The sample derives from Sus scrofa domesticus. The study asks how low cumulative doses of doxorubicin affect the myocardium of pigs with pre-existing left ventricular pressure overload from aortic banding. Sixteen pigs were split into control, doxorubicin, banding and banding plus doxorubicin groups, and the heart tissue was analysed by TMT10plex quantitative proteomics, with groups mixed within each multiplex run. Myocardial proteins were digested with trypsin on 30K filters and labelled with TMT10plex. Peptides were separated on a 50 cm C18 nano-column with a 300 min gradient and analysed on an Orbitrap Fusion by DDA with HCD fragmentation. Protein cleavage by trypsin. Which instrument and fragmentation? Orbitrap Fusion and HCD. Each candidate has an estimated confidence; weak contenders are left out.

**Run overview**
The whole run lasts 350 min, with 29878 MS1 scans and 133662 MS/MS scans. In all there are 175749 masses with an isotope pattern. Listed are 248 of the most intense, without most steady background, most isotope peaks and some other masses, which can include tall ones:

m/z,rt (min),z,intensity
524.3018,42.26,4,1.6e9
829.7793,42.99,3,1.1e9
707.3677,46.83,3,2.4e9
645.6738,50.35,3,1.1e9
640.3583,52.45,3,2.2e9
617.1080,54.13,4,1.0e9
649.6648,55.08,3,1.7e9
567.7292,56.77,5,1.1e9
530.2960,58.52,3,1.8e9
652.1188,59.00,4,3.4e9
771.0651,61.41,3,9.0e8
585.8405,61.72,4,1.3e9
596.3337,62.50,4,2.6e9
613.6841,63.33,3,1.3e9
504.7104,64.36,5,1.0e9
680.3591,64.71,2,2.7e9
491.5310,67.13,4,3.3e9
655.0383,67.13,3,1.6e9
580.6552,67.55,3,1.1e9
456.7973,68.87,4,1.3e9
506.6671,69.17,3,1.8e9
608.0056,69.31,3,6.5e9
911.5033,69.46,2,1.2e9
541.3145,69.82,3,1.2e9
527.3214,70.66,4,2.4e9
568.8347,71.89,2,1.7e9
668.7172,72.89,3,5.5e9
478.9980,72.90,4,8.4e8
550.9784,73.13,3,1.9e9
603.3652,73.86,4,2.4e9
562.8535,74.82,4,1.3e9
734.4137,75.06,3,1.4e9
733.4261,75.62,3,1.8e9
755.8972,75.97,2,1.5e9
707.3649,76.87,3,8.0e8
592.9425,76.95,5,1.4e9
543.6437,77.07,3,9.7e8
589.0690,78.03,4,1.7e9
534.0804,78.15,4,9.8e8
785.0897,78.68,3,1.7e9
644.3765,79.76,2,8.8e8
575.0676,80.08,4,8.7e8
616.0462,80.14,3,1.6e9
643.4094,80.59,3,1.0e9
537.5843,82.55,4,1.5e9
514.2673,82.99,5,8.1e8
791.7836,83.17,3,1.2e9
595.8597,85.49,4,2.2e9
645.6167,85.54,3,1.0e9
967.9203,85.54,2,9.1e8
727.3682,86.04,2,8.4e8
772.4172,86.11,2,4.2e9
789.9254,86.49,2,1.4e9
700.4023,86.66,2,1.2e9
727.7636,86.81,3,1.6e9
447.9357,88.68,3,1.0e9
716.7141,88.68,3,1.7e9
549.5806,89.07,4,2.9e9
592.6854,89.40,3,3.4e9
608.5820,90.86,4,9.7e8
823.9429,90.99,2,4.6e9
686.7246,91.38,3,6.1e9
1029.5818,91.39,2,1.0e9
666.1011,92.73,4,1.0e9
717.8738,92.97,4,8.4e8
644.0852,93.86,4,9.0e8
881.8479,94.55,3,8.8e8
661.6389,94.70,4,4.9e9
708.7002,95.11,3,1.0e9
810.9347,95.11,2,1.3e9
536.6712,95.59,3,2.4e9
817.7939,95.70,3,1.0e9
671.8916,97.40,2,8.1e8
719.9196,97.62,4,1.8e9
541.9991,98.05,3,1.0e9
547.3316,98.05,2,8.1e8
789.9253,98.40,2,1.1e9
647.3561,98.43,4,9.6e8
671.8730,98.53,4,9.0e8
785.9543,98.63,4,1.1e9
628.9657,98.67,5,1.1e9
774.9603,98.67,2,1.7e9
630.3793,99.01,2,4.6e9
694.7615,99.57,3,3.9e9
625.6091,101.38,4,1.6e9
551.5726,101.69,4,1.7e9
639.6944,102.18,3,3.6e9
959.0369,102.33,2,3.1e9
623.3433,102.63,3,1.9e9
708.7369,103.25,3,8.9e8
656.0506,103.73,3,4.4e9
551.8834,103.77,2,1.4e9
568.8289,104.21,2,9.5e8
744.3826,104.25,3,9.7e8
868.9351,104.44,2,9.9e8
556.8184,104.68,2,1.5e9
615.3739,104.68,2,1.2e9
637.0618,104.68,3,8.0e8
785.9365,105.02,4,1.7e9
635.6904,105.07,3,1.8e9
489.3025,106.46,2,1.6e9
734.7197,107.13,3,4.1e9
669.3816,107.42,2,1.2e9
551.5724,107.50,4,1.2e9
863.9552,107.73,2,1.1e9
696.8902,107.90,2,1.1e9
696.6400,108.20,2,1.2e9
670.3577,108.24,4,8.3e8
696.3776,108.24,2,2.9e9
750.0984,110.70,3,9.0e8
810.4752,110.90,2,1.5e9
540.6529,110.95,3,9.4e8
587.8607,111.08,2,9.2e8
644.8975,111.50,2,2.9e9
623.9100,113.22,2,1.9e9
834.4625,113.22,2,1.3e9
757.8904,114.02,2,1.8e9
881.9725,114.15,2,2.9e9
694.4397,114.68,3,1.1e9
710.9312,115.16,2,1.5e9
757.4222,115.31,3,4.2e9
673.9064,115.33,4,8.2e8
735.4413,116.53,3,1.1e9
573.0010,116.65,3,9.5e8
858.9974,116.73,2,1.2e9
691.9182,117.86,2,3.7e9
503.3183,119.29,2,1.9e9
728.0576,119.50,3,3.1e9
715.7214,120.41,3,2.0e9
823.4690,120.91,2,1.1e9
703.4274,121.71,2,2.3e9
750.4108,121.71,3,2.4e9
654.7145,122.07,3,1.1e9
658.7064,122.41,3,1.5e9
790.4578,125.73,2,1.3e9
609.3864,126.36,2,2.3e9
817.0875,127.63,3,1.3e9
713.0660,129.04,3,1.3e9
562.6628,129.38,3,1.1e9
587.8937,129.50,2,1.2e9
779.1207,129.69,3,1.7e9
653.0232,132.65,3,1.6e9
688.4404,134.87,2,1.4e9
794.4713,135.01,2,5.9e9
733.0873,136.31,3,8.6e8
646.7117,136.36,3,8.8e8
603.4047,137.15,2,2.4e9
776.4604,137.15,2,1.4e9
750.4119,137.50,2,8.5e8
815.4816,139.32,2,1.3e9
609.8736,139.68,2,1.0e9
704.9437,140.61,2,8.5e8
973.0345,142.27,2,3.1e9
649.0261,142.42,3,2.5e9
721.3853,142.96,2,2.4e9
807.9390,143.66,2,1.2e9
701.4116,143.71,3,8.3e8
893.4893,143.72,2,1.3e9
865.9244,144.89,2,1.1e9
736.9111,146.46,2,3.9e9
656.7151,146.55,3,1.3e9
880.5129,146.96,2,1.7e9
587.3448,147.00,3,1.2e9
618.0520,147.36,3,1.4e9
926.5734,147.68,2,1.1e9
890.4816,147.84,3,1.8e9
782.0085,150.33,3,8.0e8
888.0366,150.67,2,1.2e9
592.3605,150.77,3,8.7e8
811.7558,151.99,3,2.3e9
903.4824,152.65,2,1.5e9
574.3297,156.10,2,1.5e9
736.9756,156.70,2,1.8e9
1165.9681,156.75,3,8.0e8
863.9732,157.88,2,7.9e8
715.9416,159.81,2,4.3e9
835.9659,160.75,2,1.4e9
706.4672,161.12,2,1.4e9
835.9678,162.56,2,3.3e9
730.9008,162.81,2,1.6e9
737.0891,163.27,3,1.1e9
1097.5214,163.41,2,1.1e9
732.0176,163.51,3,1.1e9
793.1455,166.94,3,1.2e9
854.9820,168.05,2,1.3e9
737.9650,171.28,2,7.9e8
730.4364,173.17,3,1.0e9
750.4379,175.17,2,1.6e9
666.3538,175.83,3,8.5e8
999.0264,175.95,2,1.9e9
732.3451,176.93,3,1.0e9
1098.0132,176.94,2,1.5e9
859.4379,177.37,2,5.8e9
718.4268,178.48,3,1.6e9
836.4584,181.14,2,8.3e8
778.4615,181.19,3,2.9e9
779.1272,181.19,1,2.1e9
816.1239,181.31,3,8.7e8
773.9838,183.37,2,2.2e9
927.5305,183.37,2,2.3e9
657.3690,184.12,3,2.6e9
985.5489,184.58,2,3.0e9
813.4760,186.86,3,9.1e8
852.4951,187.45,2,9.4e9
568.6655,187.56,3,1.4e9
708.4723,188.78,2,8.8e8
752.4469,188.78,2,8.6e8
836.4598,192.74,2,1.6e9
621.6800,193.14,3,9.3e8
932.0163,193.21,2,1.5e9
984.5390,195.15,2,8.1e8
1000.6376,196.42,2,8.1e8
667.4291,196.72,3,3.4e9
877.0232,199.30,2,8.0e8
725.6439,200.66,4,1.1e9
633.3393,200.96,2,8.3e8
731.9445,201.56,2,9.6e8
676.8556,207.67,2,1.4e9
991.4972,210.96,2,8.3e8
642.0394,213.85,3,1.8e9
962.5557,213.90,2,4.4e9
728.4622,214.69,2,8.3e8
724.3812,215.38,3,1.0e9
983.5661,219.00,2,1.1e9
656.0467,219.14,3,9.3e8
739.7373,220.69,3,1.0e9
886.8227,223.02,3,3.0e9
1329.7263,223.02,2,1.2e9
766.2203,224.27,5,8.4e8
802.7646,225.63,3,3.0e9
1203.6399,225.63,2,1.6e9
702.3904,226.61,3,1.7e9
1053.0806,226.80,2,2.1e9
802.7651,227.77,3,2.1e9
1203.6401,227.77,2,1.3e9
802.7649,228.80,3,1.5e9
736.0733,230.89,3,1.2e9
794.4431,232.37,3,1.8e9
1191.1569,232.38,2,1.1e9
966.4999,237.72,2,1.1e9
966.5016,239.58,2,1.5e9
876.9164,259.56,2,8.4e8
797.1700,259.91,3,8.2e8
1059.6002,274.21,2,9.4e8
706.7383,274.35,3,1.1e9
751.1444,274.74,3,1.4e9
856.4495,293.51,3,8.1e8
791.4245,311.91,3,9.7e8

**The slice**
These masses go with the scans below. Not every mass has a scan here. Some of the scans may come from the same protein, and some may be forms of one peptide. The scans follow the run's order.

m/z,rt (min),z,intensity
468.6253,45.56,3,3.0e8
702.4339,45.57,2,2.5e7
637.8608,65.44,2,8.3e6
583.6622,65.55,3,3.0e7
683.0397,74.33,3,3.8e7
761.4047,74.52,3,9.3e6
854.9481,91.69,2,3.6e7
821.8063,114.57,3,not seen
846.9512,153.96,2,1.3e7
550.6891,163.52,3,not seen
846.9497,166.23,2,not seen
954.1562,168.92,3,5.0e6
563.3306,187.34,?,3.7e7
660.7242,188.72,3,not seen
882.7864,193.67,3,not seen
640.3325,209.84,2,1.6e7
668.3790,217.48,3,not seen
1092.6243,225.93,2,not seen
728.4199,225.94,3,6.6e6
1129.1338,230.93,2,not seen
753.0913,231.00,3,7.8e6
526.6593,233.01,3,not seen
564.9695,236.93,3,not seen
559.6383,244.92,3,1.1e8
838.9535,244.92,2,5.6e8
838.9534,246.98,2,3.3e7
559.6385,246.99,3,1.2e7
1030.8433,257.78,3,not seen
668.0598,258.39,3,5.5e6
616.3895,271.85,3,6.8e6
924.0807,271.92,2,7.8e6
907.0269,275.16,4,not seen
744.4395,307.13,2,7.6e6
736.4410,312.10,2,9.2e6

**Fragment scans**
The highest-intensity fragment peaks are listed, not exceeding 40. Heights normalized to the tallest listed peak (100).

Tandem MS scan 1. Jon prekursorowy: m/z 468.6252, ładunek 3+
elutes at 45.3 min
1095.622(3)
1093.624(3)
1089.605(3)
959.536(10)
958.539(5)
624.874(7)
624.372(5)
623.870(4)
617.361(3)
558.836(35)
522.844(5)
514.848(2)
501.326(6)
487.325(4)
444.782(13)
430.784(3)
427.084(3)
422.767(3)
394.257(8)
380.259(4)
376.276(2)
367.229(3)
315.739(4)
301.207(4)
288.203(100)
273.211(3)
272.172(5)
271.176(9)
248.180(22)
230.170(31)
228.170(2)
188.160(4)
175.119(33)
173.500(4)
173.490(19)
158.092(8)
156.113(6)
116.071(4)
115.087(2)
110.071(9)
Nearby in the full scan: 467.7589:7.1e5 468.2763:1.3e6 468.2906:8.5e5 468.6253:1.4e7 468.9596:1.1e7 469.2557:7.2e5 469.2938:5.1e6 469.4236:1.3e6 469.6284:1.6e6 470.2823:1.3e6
What each peak is: 175.119 y1+ | 288.203 y2+ | 617.361 y5+ | 301.207 b1+ | 394.257 b3++ | 444.782 b4++ | 501.326 b5++ | 558.836 b6++ | 158.092 y1-NH3+ | 271.176 y2-NH3+ | 273.211 a1+ | 230.170 cleaved tag
Leading candidate: [+229.1629]-AK[+229.1629]ETLDLR
Chance of being right: 0.99
Source protein: Troponin I, cardiac muscle (A0A8D0ZJE9)

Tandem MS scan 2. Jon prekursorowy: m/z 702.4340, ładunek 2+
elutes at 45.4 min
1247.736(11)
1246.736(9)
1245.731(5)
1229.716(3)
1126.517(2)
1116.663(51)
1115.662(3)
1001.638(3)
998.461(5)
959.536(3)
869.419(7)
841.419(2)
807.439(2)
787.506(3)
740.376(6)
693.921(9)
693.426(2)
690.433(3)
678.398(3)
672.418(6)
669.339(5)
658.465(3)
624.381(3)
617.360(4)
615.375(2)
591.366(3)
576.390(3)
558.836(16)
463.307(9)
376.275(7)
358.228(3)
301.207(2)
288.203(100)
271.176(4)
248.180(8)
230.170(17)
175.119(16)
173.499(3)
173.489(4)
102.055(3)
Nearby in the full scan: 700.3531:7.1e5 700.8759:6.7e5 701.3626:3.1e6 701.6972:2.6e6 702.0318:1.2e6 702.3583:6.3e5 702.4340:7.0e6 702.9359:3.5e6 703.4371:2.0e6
The same neutral mass as scan 1, in a different charge state and at about the same time. Recurring here: that scan's b1+, b6++, y1+, y2+ and y5+.
What each peak is: 175.119 y1+ | 288.203 y2+ | 617.360 y5+ | 301.207 b1+ | 658.465 b2+ | 787.506 b3+ | 1001.638 b5+ | 1116.663 b6+ | 558.836 b6++ | 615.375 b7++ | 271.176 y2-NH3+ | 693.426 prec-H2O++ | 693.921 prec-NH3++ | 102.055 E immonium | 230.170 cleaved tag
Leading candidate: [+229.1629]-AK[+229.1629]ETLDLR
Chance of being right: 0.99
Source protein: Troponin I, cardiac muscle (A0A8D0ZJE9)

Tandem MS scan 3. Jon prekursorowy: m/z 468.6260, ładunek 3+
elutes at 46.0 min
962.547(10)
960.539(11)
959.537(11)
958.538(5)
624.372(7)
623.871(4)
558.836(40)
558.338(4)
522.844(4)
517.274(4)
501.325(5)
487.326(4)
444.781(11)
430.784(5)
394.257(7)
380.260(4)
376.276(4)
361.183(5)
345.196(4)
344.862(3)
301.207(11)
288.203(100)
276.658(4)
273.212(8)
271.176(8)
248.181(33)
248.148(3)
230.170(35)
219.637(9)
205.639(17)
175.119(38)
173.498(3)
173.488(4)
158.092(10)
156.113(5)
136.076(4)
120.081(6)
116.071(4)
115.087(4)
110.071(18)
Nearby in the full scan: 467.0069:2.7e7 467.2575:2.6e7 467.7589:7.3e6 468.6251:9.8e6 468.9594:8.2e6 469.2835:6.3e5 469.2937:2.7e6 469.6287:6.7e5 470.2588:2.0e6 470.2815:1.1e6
The same precursor as scan 1. Recurring here: that scan's b1+, b3++, b4++, b5++, b6++, y1+ and y2+.
What each peak is: 175.119 y1+ | 288.203 y2+ | 301.207 b1+ | 394.257 b3++ | 444.781 b4++ | 501.325 b5++ | 558.836 b6++ | 158.092 y1-NH3+ | 271.176 y2-NH3+ | 273.212 a1+ | 230.170 cleaved tag
Leading candidate: [+229.1629]-AK[+229.1629]ETLDLR
Chance of being right: 0.99
Source protein: Troponin I, cardiac muscle (A0A8D0ZJE9)

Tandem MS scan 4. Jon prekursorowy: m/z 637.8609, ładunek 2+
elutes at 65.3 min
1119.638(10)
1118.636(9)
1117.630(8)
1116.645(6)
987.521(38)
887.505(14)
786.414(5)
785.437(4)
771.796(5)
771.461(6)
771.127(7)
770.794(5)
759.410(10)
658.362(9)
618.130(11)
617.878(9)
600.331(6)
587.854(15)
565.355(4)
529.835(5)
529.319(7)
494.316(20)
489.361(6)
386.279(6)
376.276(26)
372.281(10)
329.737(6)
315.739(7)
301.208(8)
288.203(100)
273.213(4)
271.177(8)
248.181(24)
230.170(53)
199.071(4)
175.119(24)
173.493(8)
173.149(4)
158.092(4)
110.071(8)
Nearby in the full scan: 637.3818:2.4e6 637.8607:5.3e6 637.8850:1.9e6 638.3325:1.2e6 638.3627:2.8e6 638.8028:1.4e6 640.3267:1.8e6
Relative to scan 2, this peptide measures about 129.15 Da lighter. Recurring here: that scan's b1+, y1+ and y2+. Shifted by that mass: that scan's b2+ to 529.319, b3+ to 658.362, b6+ to 987.521.
What each peak is: 175.119 y1+ | 288.203 y2+ | 301.208 b1+ | 529.319 b2+ | 658.362 b3+ | 759.410 b4+ | 987.521 b6+ | 158.092 y1-NH3+ | 271.177 y2-NH3+ | 600.331 y5-NH3+ | 273.213 a1+ | 230.170 cleaved tag
Leading candidate: [+229.1629]-AK[+100.0160]ETLDLR
Chance of being right: 0.90
Source protein: Troponin I, cardiac muscle (A0A8D0ZJE9)

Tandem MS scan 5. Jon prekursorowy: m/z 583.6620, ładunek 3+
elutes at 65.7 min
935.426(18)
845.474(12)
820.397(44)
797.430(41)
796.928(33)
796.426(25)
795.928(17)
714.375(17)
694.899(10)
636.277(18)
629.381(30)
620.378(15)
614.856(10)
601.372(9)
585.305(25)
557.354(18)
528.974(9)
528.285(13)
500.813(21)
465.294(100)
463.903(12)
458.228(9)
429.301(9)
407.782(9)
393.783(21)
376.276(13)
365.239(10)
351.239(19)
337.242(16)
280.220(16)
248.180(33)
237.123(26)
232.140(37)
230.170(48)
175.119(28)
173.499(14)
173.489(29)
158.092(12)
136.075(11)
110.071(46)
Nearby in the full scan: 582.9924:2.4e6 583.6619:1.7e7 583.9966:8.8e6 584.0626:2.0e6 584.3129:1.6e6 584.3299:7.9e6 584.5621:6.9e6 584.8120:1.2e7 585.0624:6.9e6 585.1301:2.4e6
What each peak is: 175.119 y1+ | 232.140 y2+ | 636.277 y6+ | 820.397 y8+ | 935.426 y9+ | 351.239 b2++ | 407.782 b3++ | 465.294 b4++ | 500.813 b5++ | 557.354 b6++ | 629.381 b8++ | 694.899 b9++ | 158.092 y1-NH3+ | 620.378 b8-H2O++ | 230.170 cleaved tag
Leading candidate: [+229.1629]-K[+229.1629]NIDALSGMEGR
Chance of being right: 0.99
Source protein: Troponin I, cardiac muscle (A0A8D0ZJE9)

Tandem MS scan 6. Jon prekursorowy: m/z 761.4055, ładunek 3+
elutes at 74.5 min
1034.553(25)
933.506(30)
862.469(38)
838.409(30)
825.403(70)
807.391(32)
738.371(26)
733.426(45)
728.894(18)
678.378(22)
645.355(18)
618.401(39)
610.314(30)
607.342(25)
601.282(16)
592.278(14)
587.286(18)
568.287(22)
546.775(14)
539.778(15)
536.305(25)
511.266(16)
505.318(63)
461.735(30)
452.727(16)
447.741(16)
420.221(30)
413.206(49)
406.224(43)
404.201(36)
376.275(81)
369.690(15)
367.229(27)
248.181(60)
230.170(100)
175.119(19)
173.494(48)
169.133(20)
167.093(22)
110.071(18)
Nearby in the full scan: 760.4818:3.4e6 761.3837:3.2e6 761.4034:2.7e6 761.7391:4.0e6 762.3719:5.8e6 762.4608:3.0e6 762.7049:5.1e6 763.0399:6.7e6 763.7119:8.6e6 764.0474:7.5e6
What each peak is: 376.275 y1+ | 505.318 y2+ | 618.401 y3+ | 733.426 y4+ | 862.469 y5+ | 933.506 y6+ | 1034.553 y7+ | 367.229 b1+ | 610.314 b3+ | 738.371 b4+ | 369.690 b4++ | 825.403 b5+ | 413.206 b5++ | 461.735 b6++ | 511.266 b7++ | 539.778 b8++ | 568.287 b9++ | 807.391 b5-H2O+ | 404.201 b5-H2O++ | 452.727 b6-H2O++ | 110.071 H immonium | 230.170 cleaved tag
Leading candidate: [+229.1629]-HQDQSPVGGLTAEDIEK[+229.1629]
Chance of being right: 0.99
Source protein: Atypical kinase COQ8A, mitochondrial (COQ8A, A0A5G2R212)

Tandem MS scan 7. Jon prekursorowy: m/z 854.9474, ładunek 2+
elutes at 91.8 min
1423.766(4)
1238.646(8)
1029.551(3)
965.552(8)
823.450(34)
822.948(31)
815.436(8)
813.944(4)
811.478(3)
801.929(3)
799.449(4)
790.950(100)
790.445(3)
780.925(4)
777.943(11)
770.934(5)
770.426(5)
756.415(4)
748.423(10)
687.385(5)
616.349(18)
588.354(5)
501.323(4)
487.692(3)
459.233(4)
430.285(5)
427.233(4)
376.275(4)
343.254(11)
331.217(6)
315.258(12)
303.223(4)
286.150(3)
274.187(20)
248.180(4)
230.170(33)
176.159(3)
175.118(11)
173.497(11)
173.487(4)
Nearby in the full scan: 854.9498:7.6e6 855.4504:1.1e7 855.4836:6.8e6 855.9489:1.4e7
What each peak is: 175.118 y1+ | 343.254 b1+ | 430.285 b2+ | 501.323 b3+ | 616.349 b4+ | 687.385 b5+ | 286.150 y3-NH3+ | 811.478 y8-CH4SO+ | 1029.551 y10-CH4SO+ | 770.426 b6-CH4SO+ | 315.258 a1+ | 588.354 a4+ | 822.948 prec-CH4SO++ | 230.170 cleaved tag | 823.450 prec-CH4SO++ isotope
Leading candidate: [+229.1629]-ISADAM[+15.9949]M[+15.9949]QALLGAR
Chance of being right: 0.90
Source protein: Troponin I, cardiac muscle (A0A8D0ZJE9)

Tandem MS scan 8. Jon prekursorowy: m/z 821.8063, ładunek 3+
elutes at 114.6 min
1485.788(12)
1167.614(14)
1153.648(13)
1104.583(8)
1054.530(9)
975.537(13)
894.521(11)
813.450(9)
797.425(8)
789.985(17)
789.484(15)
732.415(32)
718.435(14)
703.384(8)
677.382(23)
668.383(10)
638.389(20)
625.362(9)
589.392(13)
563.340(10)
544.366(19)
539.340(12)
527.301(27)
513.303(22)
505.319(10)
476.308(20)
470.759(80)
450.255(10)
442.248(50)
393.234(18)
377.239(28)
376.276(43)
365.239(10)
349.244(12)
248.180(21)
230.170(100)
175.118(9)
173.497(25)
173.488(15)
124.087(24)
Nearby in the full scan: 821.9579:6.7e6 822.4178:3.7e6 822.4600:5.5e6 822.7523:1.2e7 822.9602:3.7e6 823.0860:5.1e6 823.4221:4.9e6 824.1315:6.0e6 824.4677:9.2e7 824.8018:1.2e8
What each peak is: 376.276 y1+ | 505.319 y2+ | 638.389 y7++ | 393.234 b1+ | 450.255 b2+ | 563.340 b3+ | 677.382 b4+ | 365.239 a1+ | 230.170 cleaved tag
Leading candidate: [+229.1629]-YGINPVSLDVGK[+229.1629]QEEK[+229.1629]
Chance of being right: 0.90
Source protein: Alpha-aminoadipic semialdehyde synthase, mitochondrial (AASS, A0A8D0YUY5)

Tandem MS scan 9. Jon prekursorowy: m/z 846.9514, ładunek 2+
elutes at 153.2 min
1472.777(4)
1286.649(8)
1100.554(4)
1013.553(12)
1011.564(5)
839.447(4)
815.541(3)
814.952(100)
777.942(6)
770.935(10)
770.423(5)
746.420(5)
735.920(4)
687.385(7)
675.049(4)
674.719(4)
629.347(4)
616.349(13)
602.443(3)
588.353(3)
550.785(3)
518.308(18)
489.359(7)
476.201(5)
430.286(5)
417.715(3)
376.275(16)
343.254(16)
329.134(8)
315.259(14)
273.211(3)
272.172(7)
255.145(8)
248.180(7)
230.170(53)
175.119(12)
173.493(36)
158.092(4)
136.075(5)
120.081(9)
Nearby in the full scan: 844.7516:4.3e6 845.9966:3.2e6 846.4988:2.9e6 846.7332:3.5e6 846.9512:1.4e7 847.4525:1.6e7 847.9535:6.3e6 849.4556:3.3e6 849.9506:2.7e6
Compared with scan 7, this peptide measures about 15.99 Da lighter. The peaks in common include scan 7's b1+, b2+, b4+, b5+ and y1+.
What each peak is: 175.119 y1+ | 343.254 b1+ | 430.286 b2+ | 616.349 b4+ | 687.385 b5+ | 158.092 y1-NH3+ | 1013.553 y10-CH4SO+ | 1286.649 y13-CH4SO+ | 770.423 b6-CH4SO+ | 1100.554 b9-CH4SO+ | 315.259 a1+ | 588.353 a4+ | 814.952 prec-CH4SO++ | 230.170 cleaved tag
Leading candidate: [+229.1629]-ISADAM[+15.9949]MQALLGAR
Chance of being right: 0.80
Close rivals: [+229.1629]-ISADAMM[+15.9949]QALLGAR (confidence 0.10)
Source protein: Troponin I, cardiac muscle (A0A8D0ZJE9)

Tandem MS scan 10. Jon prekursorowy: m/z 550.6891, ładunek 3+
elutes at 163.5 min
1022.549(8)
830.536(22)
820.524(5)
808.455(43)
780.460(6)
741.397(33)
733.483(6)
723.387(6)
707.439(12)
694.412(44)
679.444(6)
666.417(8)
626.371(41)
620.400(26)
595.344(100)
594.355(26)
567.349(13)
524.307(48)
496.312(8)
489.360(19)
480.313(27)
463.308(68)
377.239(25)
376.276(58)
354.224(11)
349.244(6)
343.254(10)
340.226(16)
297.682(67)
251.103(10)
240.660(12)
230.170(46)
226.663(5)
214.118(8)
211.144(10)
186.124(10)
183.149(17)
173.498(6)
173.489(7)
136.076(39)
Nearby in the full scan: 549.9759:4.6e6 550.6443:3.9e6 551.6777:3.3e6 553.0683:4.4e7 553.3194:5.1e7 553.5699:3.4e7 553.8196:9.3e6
What each peak is: 376.276 y1+ | 489.360 y2+ | 620.400 y3+ | 733.483 y4+ | 830.536 y5+ | 343.254 b1+ | 480.313 b2+ | 240.660 b2++ | 594.355 b3+ | 297.682 b3++ | 707.439 b4+ | 354.224 b4++ | 820.524 b5+ | 679.444 a4+ | 230.170 cleaved tag
Leading candidate: [+229.1629]-IHNLIPIMLK[+229.1629]
Chance of being right: 0.99
Source protein: Atypical kinase COQ8A, mitochondrial (COQ8A, A0A5G2R212)
Apparently also in the isolation window: [+229.1629]-FFAVNVDYSK[+229.1629] [z=3] - 463.308 y2+ | 524.307 b2+ | 595.344 b3+ | 626.371 y3+ | 694.412 b4+ | 741.397 y4+ | 808.455 b5+ | 1022.549 b7+

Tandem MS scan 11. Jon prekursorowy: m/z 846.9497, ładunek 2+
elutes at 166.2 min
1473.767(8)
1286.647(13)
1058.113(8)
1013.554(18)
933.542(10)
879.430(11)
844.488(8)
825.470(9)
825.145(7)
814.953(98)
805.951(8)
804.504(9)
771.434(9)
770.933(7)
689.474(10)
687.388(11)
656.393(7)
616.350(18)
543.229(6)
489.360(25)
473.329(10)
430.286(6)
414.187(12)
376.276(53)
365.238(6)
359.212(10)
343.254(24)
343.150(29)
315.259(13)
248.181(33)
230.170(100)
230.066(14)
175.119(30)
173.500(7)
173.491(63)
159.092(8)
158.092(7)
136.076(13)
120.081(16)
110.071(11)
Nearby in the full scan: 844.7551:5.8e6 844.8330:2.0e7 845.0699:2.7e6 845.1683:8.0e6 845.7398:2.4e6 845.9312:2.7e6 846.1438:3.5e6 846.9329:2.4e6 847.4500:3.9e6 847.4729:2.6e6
Against scan 7, the neutral mass is about 16.00 Da lighter. Shared peaks include that scan's b1+, b2+, b4+, b5+ and y1+.
What each peak is: 175.119 y1+ | 343.254 b1+ | 430.286 b2+ | 616.350 b4+ | 687.388 b5+ | 158.092 y1-NH3+ | 1013.554 y10-CH4SO+ | 1286.647 y13-CH4SO+ | 315.259 a1+ | 473.329 a3+ | 814.953 prec-CH4SO++ | 230.170 cleaved tag
Leading candidate: [+229.1629]-ISADAM[+15.9949]MQALLGAR
Chance of being right: 0.55
Close rivals: [+229.1629]-ISADAMM[+15.9949]QALLGAR (confidence 0.35)
Source protein: Troponin I, cardiac muscle (A0A8D0ZJE9)

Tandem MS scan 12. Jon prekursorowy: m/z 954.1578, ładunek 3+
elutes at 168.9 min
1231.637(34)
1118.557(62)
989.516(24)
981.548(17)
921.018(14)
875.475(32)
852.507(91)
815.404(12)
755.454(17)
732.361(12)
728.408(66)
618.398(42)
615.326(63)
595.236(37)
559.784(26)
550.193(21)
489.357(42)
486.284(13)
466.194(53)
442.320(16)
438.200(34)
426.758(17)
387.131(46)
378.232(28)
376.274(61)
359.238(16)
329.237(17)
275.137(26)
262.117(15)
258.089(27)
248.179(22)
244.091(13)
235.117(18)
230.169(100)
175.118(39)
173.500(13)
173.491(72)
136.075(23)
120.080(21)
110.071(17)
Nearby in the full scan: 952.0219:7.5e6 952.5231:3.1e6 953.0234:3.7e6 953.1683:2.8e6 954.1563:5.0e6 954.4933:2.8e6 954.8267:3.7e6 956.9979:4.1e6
What each peak is: 376.274 y1+ | 489.357 y2+ | 618.398 y3+ | 755.454 y4+ | 378.232 y4++ | 852.507 y5+ | 426.758 y5++ | 981.548 y6+ | 815.404 y11++ | 486.284 b3+ | 615.326 b4+ | 728.408 b5+ | 875.475 b6+ | 989.516 b7+ | 1118.557 b8+ | 1231.637 b9+ | 235.117 PH internal | 244.091 NE internal | 258.089 PC[+57.0215] internal | 262.117 FN internal | 387.131 PC[+57.0215]E internal | 550.193 PC[+57.0215]EY internal | 110.071 H immonium | 120.080 F immonium | 136.075 Y immonium | 230.169 cleaved tag
Leading candidate: [+229.1629]-GAQEIFNELPC[+57.0215]EYVEPHELK[+229.1629]
Chance of being right: 0.99
Source protein: Alpha-aminoadipic semialdehyde synthase, mitochondrial (AASS, A0A8D0YUY5)

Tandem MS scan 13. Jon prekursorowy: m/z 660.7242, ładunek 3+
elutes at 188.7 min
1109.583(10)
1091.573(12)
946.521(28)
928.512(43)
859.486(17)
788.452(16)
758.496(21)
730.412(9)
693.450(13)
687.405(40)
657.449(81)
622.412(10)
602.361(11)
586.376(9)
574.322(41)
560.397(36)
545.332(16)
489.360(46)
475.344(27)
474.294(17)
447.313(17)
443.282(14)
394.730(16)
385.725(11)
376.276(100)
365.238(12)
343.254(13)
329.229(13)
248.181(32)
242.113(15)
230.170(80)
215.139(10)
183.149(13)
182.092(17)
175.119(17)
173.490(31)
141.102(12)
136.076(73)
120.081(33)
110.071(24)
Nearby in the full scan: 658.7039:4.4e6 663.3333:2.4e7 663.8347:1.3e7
What each peak is: 376.276 y1+ | 489.360 y2+ | 560.397 y3+ | 657.449 y4+ | 329.229 y4++ | 758.496 y5+ | 443.282 b2+ | 574.322 b3+ | 687.405 b4+ | 788.452 b5+ | 859.486 b6+ | 946.521 b7+ | 1109.583 b8+ | 928.512 b7-H2O+ | 1091.573 b8-H2O+ | 215.139 IT internal | 136.076 Y immonium | 230.170 cleaved tag
Leading candidate: [+229.1629]-VNMITASYITPALK[+229.1629]
Chance of being right: 0.99
Source protein: Alpha-aminoadipic semialdehyde synthase, mitochondrial (AASS, A0A8D0YUY5)

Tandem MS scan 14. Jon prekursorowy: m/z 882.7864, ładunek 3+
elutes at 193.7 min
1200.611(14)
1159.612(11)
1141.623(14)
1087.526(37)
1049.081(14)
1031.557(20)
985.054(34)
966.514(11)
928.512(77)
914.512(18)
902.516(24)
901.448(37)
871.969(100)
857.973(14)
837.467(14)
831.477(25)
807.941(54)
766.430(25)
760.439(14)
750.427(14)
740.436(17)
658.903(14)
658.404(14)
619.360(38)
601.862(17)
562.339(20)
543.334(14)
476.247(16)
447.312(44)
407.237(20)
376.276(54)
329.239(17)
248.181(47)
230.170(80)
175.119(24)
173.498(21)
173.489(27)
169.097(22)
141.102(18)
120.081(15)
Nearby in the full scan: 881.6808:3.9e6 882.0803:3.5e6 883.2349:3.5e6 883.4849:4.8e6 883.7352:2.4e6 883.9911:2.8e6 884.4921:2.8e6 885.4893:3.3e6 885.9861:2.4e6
What each peak is: 175.119 y1+ | 901.448 y8+ | 1087.526 y9+ | 1200.611 y10+ | 760.439 b5+ | 831.477 b6+ | 902.516 b7+ | 1031.557 b8+ | 1159.612 b9+ | 230.170 cleaved tag
Leading candidate: [+229.1629]-TLQSTAAEQMGVIWGQVQGQER
Chance of being right: 0.90
Source protein: Atypical kinase COQ8A, mitochondrial (COQ8A, A0A5G2R212)

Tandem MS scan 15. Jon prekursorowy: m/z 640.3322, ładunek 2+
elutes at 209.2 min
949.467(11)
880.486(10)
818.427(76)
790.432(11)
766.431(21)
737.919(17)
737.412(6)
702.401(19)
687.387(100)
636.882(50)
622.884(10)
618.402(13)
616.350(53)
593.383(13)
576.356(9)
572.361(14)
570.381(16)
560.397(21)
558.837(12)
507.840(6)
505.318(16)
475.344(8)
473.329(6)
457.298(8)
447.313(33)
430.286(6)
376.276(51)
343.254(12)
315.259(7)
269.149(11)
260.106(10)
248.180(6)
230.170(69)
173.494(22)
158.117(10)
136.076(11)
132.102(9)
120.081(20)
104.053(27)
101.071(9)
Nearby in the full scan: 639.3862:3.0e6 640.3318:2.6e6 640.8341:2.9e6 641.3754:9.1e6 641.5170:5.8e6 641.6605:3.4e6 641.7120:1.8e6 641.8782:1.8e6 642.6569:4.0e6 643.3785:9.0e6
Relative to scan 7, this peptide measures about 429.23 Da lighter. Shared peaks include scan 7's b1+, b2+, b4+ and b5+.
What each peak is: 132.102 y1+ | 343.254 b1+ | 430.286 b2+ | 616.350 b4+ | 687.387 b5+ | 818.427 b6+ | 949.467 b7+ | 315.259 a1+ | 473.329 a3+ | 790.432 a6+ | 101.071 Q immonium | 104.053 M immonium | 230.170 cleaved tag
Leading candidate: [+229.1629]-ISADAMMQAL
Chance of being right: 0.99
Source protein: Troponin I, cardiac muscle (A0A8D0ZJE9)

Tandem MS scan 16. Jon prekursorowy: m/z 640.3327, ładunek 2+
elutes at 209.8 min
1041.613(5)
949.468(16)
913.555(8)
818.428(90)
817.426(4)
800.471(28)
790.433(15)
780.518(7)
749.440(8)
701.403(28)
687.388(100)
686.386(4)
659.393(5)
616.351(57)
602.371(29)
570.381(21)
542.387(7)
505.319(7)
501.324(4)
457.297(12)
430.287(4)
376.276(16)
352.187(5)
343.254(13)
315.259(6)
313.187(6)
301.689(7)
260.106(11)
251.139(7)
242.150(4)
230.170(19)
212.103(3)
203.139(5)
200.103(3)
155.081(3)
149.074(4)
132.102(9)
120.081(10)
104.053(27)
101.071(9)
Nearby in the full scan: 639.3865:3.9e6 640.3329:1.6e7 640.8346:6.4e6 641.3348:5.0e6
Same precursor as scan 15. Recurring here: scan 15's b1+, b2+, b4+, b5+, b6+, b7+ and y1+.
What each peak is: 132.102 y1+ | 203.139 y2+ | 343.254 b1+ | 430.287 b2+ | 501.324 b3+ | 616.351 b4+ | 687.388 b5+ | 818.428 b6+ | 949.468 b7+ | 313.187 y3-H2O+ | 315.259 a1+ | 659.393 a5+ | 790.433 a6+ | 200.103 QA internal | 260.106 MQ internal | 101.071 Q immonium | 104.053 M immonium | 230.170 cleaved tag
Leading candidate: [+229.1629]-ISADAMMQAL
Chance of being right: 0.99
Source protein: Troponin I, cardiac muscle (A0A8D0ZJE9)

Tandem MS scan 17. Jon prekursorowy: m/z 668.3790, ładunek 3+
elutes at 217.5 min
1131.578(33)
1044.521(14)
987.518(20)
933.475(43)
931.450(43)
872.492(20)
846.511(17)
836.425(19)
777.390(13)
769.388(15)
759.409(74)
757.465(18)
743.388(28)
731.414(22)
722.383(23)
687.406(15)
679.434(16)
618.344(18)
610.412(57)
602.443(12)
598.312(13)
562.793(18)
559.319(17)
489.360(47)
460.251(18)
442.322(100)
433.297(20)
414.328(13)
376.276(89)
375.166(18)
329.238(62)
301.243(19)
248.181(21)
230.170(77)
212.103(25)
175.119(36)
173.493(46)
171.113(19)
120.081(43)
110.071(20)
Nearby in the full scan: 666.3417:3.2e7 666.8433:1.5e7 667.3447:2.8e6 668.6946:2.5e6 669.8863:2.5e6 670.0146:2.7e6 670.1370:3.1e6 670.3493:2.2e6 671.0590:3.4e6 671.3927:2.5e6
What each peak is: 376.276 y1+ | 489.360 y2+ | 602.443 y3+ | 846.511 y5+ | 743.388 b5+ | 931.450 b7+ | 230.170 cleaved tag
Leading candidate: [+229.1629]-AQEANMGLLDEILK[+229.1629]
Chance of being right: 0.99
Source protein: Alpha-aminoadipic semialdehyde synthase, mitochondrial (AASS, A0A8D0YUY5)

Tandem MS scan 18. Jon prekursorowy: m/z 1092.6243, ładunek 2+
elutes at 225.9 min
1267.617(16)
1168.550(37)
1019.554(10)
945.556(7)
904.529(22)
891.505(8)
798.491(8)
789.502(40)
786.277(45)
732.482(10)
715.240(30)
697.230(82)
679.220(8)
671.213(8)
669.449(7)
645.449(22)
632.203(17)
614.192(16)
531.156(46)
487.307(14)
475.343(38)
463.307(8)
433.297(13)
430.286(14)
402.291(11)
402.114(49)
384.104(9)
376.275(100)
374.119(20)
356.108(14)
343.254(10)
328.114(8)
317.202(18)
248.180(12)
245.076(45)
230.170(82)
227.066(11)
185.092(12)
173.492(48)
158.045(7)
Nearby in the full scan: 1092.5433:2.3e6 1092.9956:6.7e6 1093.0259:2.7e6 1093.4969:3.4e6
What each peak is: 376.275 y1+ | 463.307 y2+ | 891.505 y7+ | 317.202 b1+ | 430.286 b2+ | 487.307 b3+ | 798.491 b6+ | 945.556 b7+ | 402.291 a2+ | 230.170 cleaved tag
Leading candidate: [+229.1629]-SIGPLTFVFTGTGNVSK[+229.1629] selected as M+1
Chance of being right: 0.99
Source protein: Alpha-aminoadipic semialdehyde synthase, mitochondrial (AASS, A0A8D0YUY5)

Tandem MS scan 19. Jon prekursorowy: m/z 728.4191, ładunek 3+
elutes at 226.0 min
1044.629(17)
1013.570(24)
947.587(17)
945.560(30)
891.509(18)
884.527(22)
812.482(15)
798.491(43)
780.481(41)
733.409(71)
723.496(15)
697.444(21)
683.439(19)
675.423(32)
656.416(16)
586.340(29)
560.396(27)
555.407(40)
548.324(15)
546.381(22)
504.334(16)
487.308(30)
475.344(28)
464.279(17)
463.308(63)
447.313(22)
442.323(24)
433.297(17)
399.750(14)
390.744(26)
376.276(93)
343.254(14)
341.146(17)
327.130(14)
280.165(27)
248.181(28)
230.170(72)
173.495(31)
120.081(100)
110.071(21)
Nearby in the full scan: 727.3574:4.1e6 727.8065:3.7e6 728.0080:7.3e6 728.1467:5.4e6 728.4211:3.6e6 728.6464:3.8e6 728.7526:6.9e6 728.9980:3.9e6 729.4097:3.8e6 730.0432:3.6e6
What each peak is: 376.276 y1+ | 463.308 y2+ | 891.509 y7+ | 487.308 b3+ | 697.444 b5+ | 798.491 b6+ | 945.560 b7+ | 1044.629 b8+ | 780.481 b6-H2O+ | 120.081 F immonium | 230.170 cleaved tag
Leading candidate: [+229.1629]-SIGPLTFVFTGTGNVSK[+229.1629]
Chance of being right: 0.98
Source protein: Alpha-aminoadipic semialdehyde synthase, mitochondrial (AASS, A0A8D0YUY5)
Apparently also in the isolation window: [+229.1629]-LLEALDEM[+15.9949]LTHDIAK[+229.1629] [z=3] - 447.313 y2+ | 560.396 y3+ | 656.416 b4+ | 675.423 y4+ | 812.482 y5+ | 884.527 b6+ | 1013.570 b7+

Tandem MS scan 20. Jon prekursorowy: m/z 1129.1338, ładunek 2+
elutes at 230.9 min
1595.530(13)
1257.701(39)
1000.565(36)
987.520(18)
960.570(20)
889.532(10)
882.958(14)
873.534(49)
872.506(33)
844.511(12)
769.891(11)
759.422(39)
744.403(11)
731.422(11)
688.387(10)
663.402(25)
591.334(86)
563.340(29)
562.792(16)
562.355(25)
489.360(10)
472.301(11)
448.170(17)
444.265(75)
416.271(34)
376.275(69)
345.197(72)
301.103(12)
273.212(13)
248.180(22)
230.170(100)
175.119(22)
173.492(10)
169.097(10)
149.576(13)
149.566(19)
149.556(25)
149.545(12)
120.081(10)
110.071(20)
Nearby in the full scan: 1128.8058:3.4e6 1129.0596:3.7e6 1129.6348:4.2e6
What each peak is: 376.275 y1+ | 562.355 y2+ | 663.402 y3+ | 873.534 y5+ | 960.570 y6+ | 1257.701 y9+ | 345.197 b1+ | 444.265 b2+ | 591.334 b3+ | 688.387 b4+ | 759.422 b5+ | 872.506 b6+ | 1000.565 b7+ | 416.271 a2+ | 563.340 a3+ | 844.511 a6+ | 169.097 PA internal | 120.081 F immonium | 230.170 cleaved tag
Leading candidate: [+229.1629]-DVFPALQPEASPLTWK[+229.1629]
Chance of being right: 0.99
Source protein: Alpha-aminoadipic semialdehyde synthase, mitochondrial (AASS, A0A8D0YUY5)

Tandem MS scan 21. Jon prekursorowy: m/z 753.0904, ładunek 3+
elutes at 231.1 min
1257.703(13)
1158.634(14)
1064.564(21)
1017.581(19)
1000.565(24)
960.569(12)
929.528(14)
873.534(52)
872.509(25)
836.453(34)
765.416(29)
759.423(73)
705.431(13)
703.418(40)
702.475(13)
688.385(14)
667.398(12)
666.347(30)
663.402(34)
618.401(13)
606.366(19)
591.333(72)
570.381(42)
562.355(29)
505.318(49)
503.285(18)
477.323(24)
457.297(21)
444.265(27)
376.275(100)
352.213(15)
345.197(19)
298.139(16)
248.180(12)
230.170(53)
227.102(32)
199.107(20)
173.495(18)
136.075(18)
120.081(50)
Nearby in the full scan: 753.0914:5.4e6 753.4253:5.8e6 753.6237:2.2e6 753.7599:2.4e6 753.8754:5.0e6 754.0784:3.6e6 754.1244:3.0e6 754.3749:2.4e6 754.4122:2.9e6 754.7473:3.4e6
Same neutral mass as scan 20, at another charge and at about the same time. The peaks in common include scan 20's b6+, b7+, y1+, y2+, y3+, y5+, y6+ and y9+.
What each peak is: 376.275 y1+ | 562.355 y2+ | 663.402 y3+ | 873.534 y5+ | 960.569 y6+ | 1257.703 y9+ | 345.197 b1+ | 444.265 b2+ | 591.333 b3+ | 688.385 b4+ | 759.423 b5+ | 872.509 b6+ | 1000.565 b7+ | 199.107 PE-CO internal | 227.102 PE internal | 298.139 PEA internal | 120.081 F immonium | 230.170 cleaved tag
Leading candidate: [+229.1629]-DVFPALQPEASPLTWK[+229.1629]
Chance of being right: 0.99
Source protein: Alpha-aminoadipic semialdehyde synthase, mitochondrial (AASS, A0A8D0YUY5)

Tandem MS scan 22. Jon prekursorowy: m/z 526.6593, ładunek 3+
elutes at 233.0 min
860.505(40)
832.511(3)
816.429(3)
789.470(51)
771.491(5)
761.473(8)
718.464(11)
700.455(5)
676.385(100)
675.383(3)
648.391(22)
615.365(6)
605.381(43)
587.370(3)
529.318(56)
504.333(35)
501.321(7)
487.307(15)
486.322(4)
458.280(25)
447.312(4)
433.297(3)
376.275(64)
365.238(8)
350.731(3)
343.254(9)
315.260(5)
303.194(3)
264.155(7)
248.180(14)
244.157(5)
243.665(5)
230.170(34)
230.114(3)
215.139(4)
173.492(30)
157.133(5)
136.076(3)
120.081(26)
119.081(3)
What each peak is: 376.275 y1+ | 504.333 y2+ | 605.381 y3+ | 303.194 y3++ | 718.464 y4+ | 343.254 b1+ | 458.280 b2+ | 529.318 b3+ | 676.385 b4+ | 789.470 b5+ | 860.505 b6+ | 486.322 y2-H2O+ | 487.307 y2-NH3+ | 244.157 y2-NH3++ | 587.370 y3-H2O+ | 700.455 y4-H2O+ | 350.731 y4-H2O++ | 771.491 y5-H2O+ | 315.260 a1+ | 501.321 a3+ | 648.391 a4+ | 761.473 a5+ | 832.511 a6+ | 215.139 LT internal | 230.114 TQ internal | 120.081 F immonium | 230.170 cleaved tag
Leading candidate: [+229.1629]-LDAFLALTQK[+229.1629]
Chance of being right: 0.99
Source protein: leucine--tRNA ligase (LARS2, A0A0B8RZF2)

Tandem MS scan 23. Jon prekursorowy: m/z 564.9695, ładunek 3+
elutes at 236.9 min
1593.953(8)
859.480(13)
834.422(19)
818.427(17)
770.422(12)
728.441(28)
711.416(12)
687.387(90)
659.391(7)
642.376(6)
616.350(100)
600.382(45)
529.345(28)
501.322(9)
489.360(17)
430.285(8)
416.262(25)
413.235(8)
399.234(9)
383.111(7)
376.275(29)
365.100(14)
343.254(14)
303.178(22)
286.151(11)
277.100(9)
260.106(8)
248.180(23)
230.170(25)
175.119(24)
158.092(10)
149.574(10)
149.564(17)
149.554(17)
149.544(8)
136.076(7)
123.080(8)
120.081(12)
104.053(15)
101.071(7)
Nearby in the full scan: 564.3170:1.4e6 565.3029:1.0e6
Relative to scan 7, the neutral mass is about 15.99 Da lighter. The peaks in common include scan 7's b1+, b2+, b3+, b4+, b5+ and y1+.
What each peak is: 175.119 y1+ | 303.178 y3+ | 416.262 y4+ | 529.345 y5+ | 600.382 y6+ | 728.441 y7+ | 859.480 y8+ | 343.254 b1+ | 430.285 b2+ | 501.322 b3+ | 616.350 b4+ | 687.387 b5+ | 834.422 b6+ | 158.092 y1-NH3+ | 286.151 y3-NH3+ | 399.234 y4-NH3+ | 711.416 y7-NH3+ | 770.422 b6-CH4SO+ | 659.391 a5+ | 260.106 MQ internal | 101.071 Q immonium | 104.053 M immonium | 230.170 cleaved tag
Leading candidate: [+229.1629]-ISADAM[+15.9949]MQALLGAR
Chance of being right: 0.95
Source protein: Troponin I, cardiac muscle (A0A8D0ZJE9)

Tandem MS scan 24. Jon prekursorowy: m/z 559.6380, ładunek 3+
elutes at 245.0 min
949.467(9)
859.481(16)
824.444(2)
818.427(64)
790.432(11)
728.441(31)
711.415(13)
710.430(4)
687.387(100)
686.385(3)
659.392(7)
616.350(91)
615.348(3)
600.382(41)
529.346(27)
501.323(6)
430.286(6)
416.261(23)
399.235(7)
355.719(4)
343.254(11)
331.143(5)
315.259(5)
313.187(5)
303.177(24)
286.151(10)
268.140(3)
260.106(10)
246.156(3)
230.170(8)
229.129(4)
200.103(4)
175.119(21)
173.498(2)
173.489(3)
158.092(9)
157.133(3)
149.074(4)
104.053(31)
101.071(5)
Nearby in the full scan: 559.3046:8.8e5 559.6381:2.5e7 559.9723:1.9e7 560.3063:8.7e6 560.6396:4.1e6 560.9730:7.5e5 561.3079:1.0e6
Against scan 23, this peptide measures about 15.99 Da lighter. Shared peaks include that scan's b5+, y1+, y3+, y4+, y5+, y6+, y7+ and y8+. Moved by the same mass: that scan's b6+ to 818.427.
What each peak is: 175.119 y1+ | 246.156 y2+ | 303.177 y3+ | 416.261 y4+ | 529.346 y5+ | 600.382 y6+ | 728.441 y7+ | 859.481 y8+ | 343.254 b1+ | 430.286 b2+ | 501.323 b3+ | 616.350 b4+ | 687.387 b5+ | 818.427 b6+ | 949.467 b7+ | 158.092 y1-NH3+ | 229.129 y2-NH3+ | 286.151 y3-NH3+ | 399.235 y4-NH3+ | 711.415 y7-NH3+ | 315.259 a1+ | 659.392 a5+ | 790.432 a6+ | 200.103 QA internal | 260.106 MQ internal | 313.187 QAL internal | 331.143 MQA internal | 101.071 Q immonium | 104.053 M immonium | 230.170 cleaved tag
Leading candidate: [+229.1629]-ISADAMMQALLGAR
Chance of being right: 0.99
Source protein: Troponin I, cardiac muscle (A0A8D0ZJE9)

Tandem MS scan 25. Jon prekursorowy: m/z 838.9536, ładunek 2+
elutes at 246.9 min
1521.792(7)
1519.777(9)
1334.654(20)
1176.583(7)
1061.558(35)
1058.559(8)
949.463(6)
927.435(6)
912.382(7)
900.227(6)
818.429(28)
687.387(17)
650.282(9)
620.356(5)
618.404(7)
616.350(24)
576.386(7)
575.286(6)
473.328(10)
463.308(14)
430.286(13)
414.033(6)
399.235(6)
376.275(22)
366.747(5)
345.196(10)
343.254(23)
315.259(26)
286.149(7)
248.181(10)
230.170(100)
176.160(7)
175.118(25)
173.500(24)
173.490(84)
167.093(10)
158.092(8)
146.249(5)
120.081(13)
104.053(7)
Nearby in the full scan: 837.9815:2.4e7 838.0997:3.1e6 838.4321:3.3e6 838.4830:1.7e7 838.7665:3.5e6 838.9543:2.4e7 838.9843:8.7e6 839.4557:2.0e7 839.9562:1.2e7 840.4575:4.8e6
Same neutral mass as scan 24, at another charge, but 2 min later. The peaks in common include that scan's b1+, b2+, b4+, b5+, b6+, b7+ and y1+.
What each peak is: 175.118 y1+ | 1061.558 y10+ | 1176.583 y11+ | 1334.654 y13+ | 343.254 b1+ | 430.286 b2+ | 616.350 b4+ | 687.387 b5+ | 818.429 b6+ | 949.463 b7+ | 158.092 y1-NH3+ | 286.149 y3-NH3+ | 399.235 y4-NH3+ | 315.259 a1+ | 473.328 a3+ | 104.053 M immonium | 230.170 cleaved tag
Leading candidate: [+229.1629]-ISADAMMQALLGAR
Chance of being right: 0.99
Source protein: Troponin I, cardiac muscle (A0A8D0ZJE9)

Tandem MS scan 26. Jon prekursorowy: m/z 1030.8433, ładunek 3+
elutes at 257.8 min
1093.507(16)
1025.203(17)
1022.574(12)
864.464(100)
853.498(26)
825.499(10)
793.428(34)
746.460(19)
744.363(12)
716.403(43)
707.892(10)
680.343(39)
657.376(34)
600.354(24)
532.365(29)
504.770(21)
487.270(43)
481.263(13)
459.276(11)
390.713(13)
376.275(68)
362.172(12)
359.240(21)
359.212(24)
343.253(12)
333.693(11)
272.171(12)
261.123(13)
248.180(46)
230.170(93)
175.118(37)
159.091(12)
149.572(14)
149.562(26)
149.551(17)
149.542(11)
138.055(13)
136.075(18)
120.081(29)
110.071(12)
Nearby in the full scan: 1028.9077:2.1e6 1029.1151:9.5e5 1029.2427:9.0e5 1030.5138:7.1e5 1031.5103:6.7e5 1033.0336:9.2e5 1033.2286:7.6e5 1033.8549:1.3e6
What each peak is: 175.118 y1+ | 272.171 y2+ | 744.363 y6+ | 1093.507 y8+ | 680.343 b4+ | 793.428 b5+ | 864.464 b6+ | 362.172 PYT internal | 120.081 F immonium | 136.075 Y immonium | 159.091 W immonium | 230.170 cleaved tag
Leading candidate: [+229.1629]-FSTDIAPYTTC[+57.0215]LINGIYWEQNTPR selected as M+1
Chance of being right: 0.70
Close rivals: [+229.1629]-FSTDIAPYTTC[+57.0215]LIN[+0.9840]GIYWEQNTPR (confidence 0.20)
Source protein: Alpha-aminoadipic semialdehyde synthase, mitochondrial (AASS, A0A8D0YUY5)

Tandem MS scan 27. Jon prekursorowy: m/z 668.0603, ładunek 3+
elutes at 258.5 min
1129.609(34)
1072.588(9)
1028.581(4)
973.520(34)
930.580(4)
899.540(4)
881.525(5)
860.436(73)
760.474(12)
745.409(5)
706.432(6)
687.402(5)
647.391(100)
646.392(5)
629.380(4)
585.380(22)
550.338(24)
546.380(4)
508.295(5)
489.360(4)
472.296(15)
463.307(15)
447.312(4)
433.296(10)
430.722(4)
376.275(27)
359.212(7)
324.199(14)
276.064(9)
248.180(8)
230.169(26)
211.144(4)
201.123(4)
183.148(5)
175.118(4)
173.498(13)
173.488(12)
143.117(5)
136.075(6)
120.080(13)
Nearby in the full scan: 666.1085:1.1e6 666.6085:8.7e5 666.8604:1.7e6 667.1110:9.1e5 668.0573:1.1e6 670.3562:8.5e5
What each peak is: 376.275 y1+ | 463.307 y2+ | 550.338 y3+ | 647.391 y4+ | 324.199 y4++ | 760.474 y5+ | 930.580 y7+ | 629.380 y10++ | 359.212 b1+ | 472.296 b2+ | 585.380 b3+ | 745.409 b4+ | 860.436 b5+ | 973.520 b6+ | 1072.588 b7+ | 1129.609 b8+ | 183.148 LP-CO internal | 211.144 LP internal | 276.064 C[+57.0215]D internal | 230.169 cleaved tag
Leading candidate: [+229.1629]-ELLC[+57.0215]DLVGILPSSK[+229.1629]
Chance of being right: 0.99
Source protein: Alpha-aminoadipic semialdehyde synthase, mitochondrial (AASS, A0A8D0YUY5)

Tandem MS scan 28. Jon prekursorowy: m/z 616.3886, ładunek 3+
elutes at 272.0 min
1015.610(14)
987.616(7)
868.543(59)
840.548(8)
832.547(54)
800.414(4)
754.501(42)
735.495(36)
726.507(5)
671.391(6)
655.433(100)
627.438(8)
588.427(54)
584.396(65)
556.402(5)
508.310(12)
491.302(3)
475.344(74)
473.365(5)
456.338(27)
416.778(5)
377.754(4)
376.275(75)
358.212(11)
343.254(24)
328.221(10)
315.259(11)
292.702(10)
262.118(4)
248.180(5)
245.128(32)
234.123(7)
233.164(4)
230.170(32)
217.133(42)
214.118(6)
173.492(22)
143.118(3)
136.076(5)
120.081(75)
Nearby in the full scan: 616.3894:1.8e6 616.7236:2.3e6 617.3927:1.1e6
What each peak is: 376.275 y1+ | 475.344 y2+ | 588.427 y3+ | 735.495 y4+ | 832.547 y5+ | 416.778 y5++ | 343.254 b1+ | 456.338 b2+ | 584.396 b3+ | 655.433 b4+ | 754.501 b5+ | 868.543 b6+ | 1015.610 b7+ | 315.259 a1+ | 556.402 a3+ | 627.438 a4+ | 726.507 a5+ | 840.548 a6+ | 987.616 a7+ | 214.118 VN internal | 217.133 FP-CO internal | 234.123 NF-CO internal | 245.128 FP internal | 262.118 NF internal | 358.212 PFL internal | 120.081 F immonium | 230.170 cleaved tag
Leading candidate: [+229.1629]-ILQAVNFPFLVK[+229.1629]
Chance of being right: 0.99
Source protein: cAMP-dependent protein kinase catalytic subunit alpha (PRKACA, P36887)

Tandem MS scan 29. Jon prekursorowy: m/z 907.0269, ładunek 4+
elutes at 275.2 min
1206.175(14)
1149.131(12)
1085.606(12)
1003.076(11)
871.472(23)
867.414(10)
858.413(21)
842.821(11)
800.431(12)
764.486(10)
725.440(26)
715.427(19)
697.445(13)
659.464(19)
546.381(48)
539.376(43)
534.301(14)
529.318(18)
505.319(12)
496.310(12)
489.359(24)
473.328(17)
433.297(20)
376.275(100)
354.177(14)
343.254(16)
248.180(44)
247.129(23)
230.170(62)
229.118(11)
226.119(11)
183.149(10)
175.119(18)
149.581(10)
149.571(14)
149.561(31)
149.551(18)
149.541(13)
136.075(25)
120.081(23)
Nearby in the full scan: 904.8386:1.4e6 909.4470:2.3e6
What each peak is: 376.275 y1+ | 489.359 y2+ | 546.381 y3+ | 659.464 y4+ | 343.254 b1+ | 539.376 b3+ | 764.486 b5+ | 1003.076 b14++ | 1149.131 b16++ | 354.177 PQQ internal | 136.075 Y immonium | 230.170 cleaved tag
Leading candidate: [+229.1629]-IPVPQQVAQDQDK[+229.1629]VYELVLQSELGIK[+229.1629]
Chance of being right: 0.90
Source protein: leucine--tRNA ligase (LARS2, A0A0B8RZF2)

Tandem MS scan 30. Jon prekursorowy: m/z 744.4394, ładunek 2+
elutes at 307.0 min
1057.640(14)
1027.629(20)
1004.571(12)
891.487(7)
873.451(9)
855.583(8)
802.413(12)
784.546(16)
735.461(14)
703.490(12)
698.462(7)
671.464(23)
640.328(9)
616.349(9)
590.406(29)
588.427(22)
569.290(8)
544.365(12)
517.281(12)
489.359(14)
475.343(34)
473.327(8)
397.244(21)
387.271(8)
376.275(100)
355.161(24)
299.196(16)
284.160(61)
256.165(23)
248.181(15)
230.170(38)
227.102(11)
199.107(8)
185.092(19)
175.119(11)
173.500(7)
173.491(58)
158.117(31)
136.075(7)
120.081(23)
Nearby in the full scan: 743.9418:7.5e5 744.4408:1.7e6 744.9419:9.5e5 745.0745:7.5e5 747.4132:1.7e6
What each peak is: 376.275 y1+ | 475.343 y2+ | 588.427 y3+ | 735.461 y4+ | 185.092 b2+ | 284.160 b3+ | 397.244 b4+ | 569.290 b6+ | 640.328 b7+ | 671.464 y4-CH4SO+ | 784.546 y5-CH4SO+ | 855.583 y6-CH4SO+ | 1027.629 y8-CH4SO+ | 256.165 a3+ | 230.170 cleaved tag
Leading candidate: [+42.0106]-AAVLGDALM[+15.9949]LVK[+229.1629]
Chance of being right: 0.99
Source protein: Atypical kinase COQ8A, mitochondrial (COQ8A, A0A5G2R212)

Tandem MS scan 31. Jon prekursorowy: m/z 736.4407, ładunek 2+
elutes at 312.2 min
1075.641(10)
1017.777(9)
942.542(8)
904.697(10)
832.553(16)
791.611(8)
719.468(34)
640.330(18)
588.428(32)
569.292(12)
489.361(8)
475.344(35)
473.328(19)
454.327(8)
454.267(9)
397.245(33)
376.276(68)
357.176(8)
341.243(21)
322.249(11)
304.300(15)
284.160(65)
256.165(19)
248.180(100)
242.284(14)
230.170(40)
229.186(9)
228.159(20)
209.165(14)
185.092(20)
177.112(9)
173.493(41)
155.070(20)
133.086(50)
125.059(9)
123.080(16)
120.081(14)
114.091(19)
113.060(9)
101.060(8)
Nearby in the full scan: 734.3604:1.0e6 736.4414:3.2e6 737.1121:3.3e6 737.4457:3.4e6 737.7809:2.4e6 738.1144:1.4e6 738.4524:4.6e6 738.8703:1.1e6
Against scan 30, this peptide measures about 16.00 Da lighter. Shared peaks include that scan's b2+, b3+, b4+, b6+, b7+, y1+, y2+ and y3+. Shifted by that mass: that scan's y4+ to 719.468.
What each peak is: 376.276 y1+ | 475.344 y2+ | 588.428 y3+ | 719.468 y4+ | 832.553 y5+ | 1075.641 y8+ | 185.092 b2+ | 284.160 b3+ | 397.245 b4+ | 454.267 b5+ | 569.292 b6+ | 640.330 b7+ | 256.165 a3+ | 357.176 LGDA internal | 230.170 cleaved tag
Leading candidate: [+42.0106]-AAVLGDALMLVK[+229.1629]
Chance of being right: 0.99
Source protein: Atypical kinase COQ8A, mitochondrial (COQ8A, A0A5G2R212)

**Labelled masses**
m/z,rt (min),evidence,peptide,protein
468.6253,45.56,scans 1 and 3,[+229.1629]-AK[+229.1629]ETLDLR,"Troponin I, cardiac muscle (A0A8D0ZJE9)"
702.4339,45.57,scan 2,[+229.1629]-AK[+229.1629]ETLDLR,"Troponin I, cardiac muscle (A0A8D0ZJE9)"
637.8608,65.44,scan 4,[+229.1629]-AK[+100.0160]ETLDLR,"Troponin I, cardiac muscle (A0A8D0ZJE9)"
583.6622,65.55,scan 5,[+229.1629]-K[+229.1629]NIDALSGMEGR,"Troponin I, cardiac muscle (A0A8D0ZJE9)"
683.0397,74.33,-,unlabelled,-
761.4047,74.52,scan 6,[+229.1629]-HQDQSPVGGLTAEDIEK[+229.1629],COQ8A
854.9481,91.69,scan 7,[+229.1629]-ISADAM[+15.9949]M[+15.9949]QALLGAR,"Troponin I, cardiac muscle (A0A8D0ZJE9)"
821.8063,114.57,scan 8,[+229.1629]-YGINPVSLDVGK[+229.1629]QEEK[+229.1629],AASS
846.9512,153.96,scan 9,[+229.1629]-ISADAM[+15.9949]MQALLGAR (site uncertain),"Troponin I, cardiac muscle (A0A8D0ZJE9)"
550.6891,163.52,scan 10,[+229.1629]-IHNLIPIMLK[+229.1629],COQ8A
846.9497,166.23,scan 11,[+229.1629]-ISADAM[+15.9949]MQALLGAR (site uncertain),"Troponin I, cardiac muscle (A0A8D0ZJE9)"
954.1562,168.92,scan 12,[+229.1629]-GAQEIFNELPC[+57.0215]EYVEPHELK[+229.1629],AASS
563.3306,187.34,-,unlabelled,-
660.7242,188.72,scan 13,[+229.1629]-VNMITASYITPALK[+229.1629],AASS
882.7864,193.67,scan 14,[+229.1629]-TLQSTAAEQMGVIWGQVQGQER,COQ8A
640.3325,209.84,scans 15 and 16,[+229.1629]-ISADAMMQAL,"Troponin I, cardiac muscle (A0A8D0ZJE9)"
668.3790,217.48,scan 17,[+229.1629]-AQEANMGLLDEILK[+229.1629],AASS
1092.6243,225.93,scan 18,[+229.1629]-SIGPLTFVFTGTGNVSK[+229.1629] selected as M+1,AASS
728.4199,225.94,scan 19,[+229.1629]-SIGPLTFVFTGTGNVSK[+229.1629],AASS
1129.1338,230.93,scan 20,[+229.1629]-DVFPALQPEASPLTWK[+229.1629],AASS
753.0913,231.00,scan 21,[+229.1629]-DVFPALQPEASPLTWK[+229.1629],AASS
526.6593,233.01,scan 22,[+229.1629]-LDAFLALTQK[+229.1629],LARS2
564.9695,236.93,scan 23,[+229.1629]-ISADAM[+15.9949]MQALLGAR,"Troponin I, cardiac muscle (A0A8D0ZJE9)"
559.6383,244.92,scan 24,[+229.1629]-ISADAMMQALLGAR,"Troponin I, cardiac muscle (A0A8D0ZJE9)"
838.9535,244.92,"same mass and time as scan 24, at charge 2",[+229.1629]-ISADAMMQALLGAR,"Troponin I, cardiac muscle (A0A8D0ZJE9)"
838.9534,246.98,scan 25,[+229.1629]-ISADAMMQALLGAR,"Troponin I, cardiac muscle (A0A8D0ZJE9)"
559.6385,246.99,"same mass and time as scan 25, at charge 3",[+229.1629]-ISADAMMQALLGAR,"Troponin I, cardiac muscle (A0A8D0ZJE9)"
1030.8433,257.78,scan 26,[+229.1629]-FSTDIAPYTTC[+57.0215]LINGIYWEQNTPR selected as M+1 (uncertain),AASS
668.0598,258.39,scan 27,[+229.1629]-ELLC[+57.0215]DLVGILPSSK[+229.1629],AASS
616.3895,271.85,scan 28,[+229.1629]-ILQAVNFPFLVK[+229.1629],PRKACA
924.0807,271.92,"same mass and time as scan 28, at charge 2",[+229.1629]-ILQAVNFPFLVK[+229.1629],PRKACA
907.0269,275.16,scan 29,[+229.1629]-IPVPQQVAQDQDK[+229.1629]VYELVLQSELGIK[+229.1629],LARS2
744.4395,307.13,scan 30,[+42.0106]-AAVLGDALM[+15.9949]LVK[+229.1629],COQ8A
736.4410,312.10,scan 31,[+42.0106]-AAVLGDALMLVK[+229.1629],COQ8A

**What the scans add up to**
- Scans 1, 2, 3, 4, 5, 7, 9, 11, 15, 16, 23, 24 and 25: 4 peptides of Troponin I, cardiac muscle (A0A8D0ZJE9). These scans cover residues 212-233 and 256-267 of its 273 residues.
- Scans 6, 10, 14, 30 and 31: 4 peptides of Atypical kinase COQ8A, mitochondrial (COQ8A, A0A5G2R212). These scans cover residues 2-13, 42-63, 156-172 and 616-625 of its 677 residues.
- Scans 8, 12, 13, 17, 18, 19, 20, 21, 26 and 27: 8 peptides of Alpha-aminoadipic semialdehyde synthase, mitochondrial (AASS, A0A8D0YUY5). These scans cover residues 182-195, 280-316, 362-385, 591-606, 638-651 and 813-842 of its 993 residues.
- Scans 22 and 29: 2 peptides of leucine--tRNA ligase (LARS2, A0A0B8RZF2). These scans cover residues 419-428 and 852-877 of its 902 residues.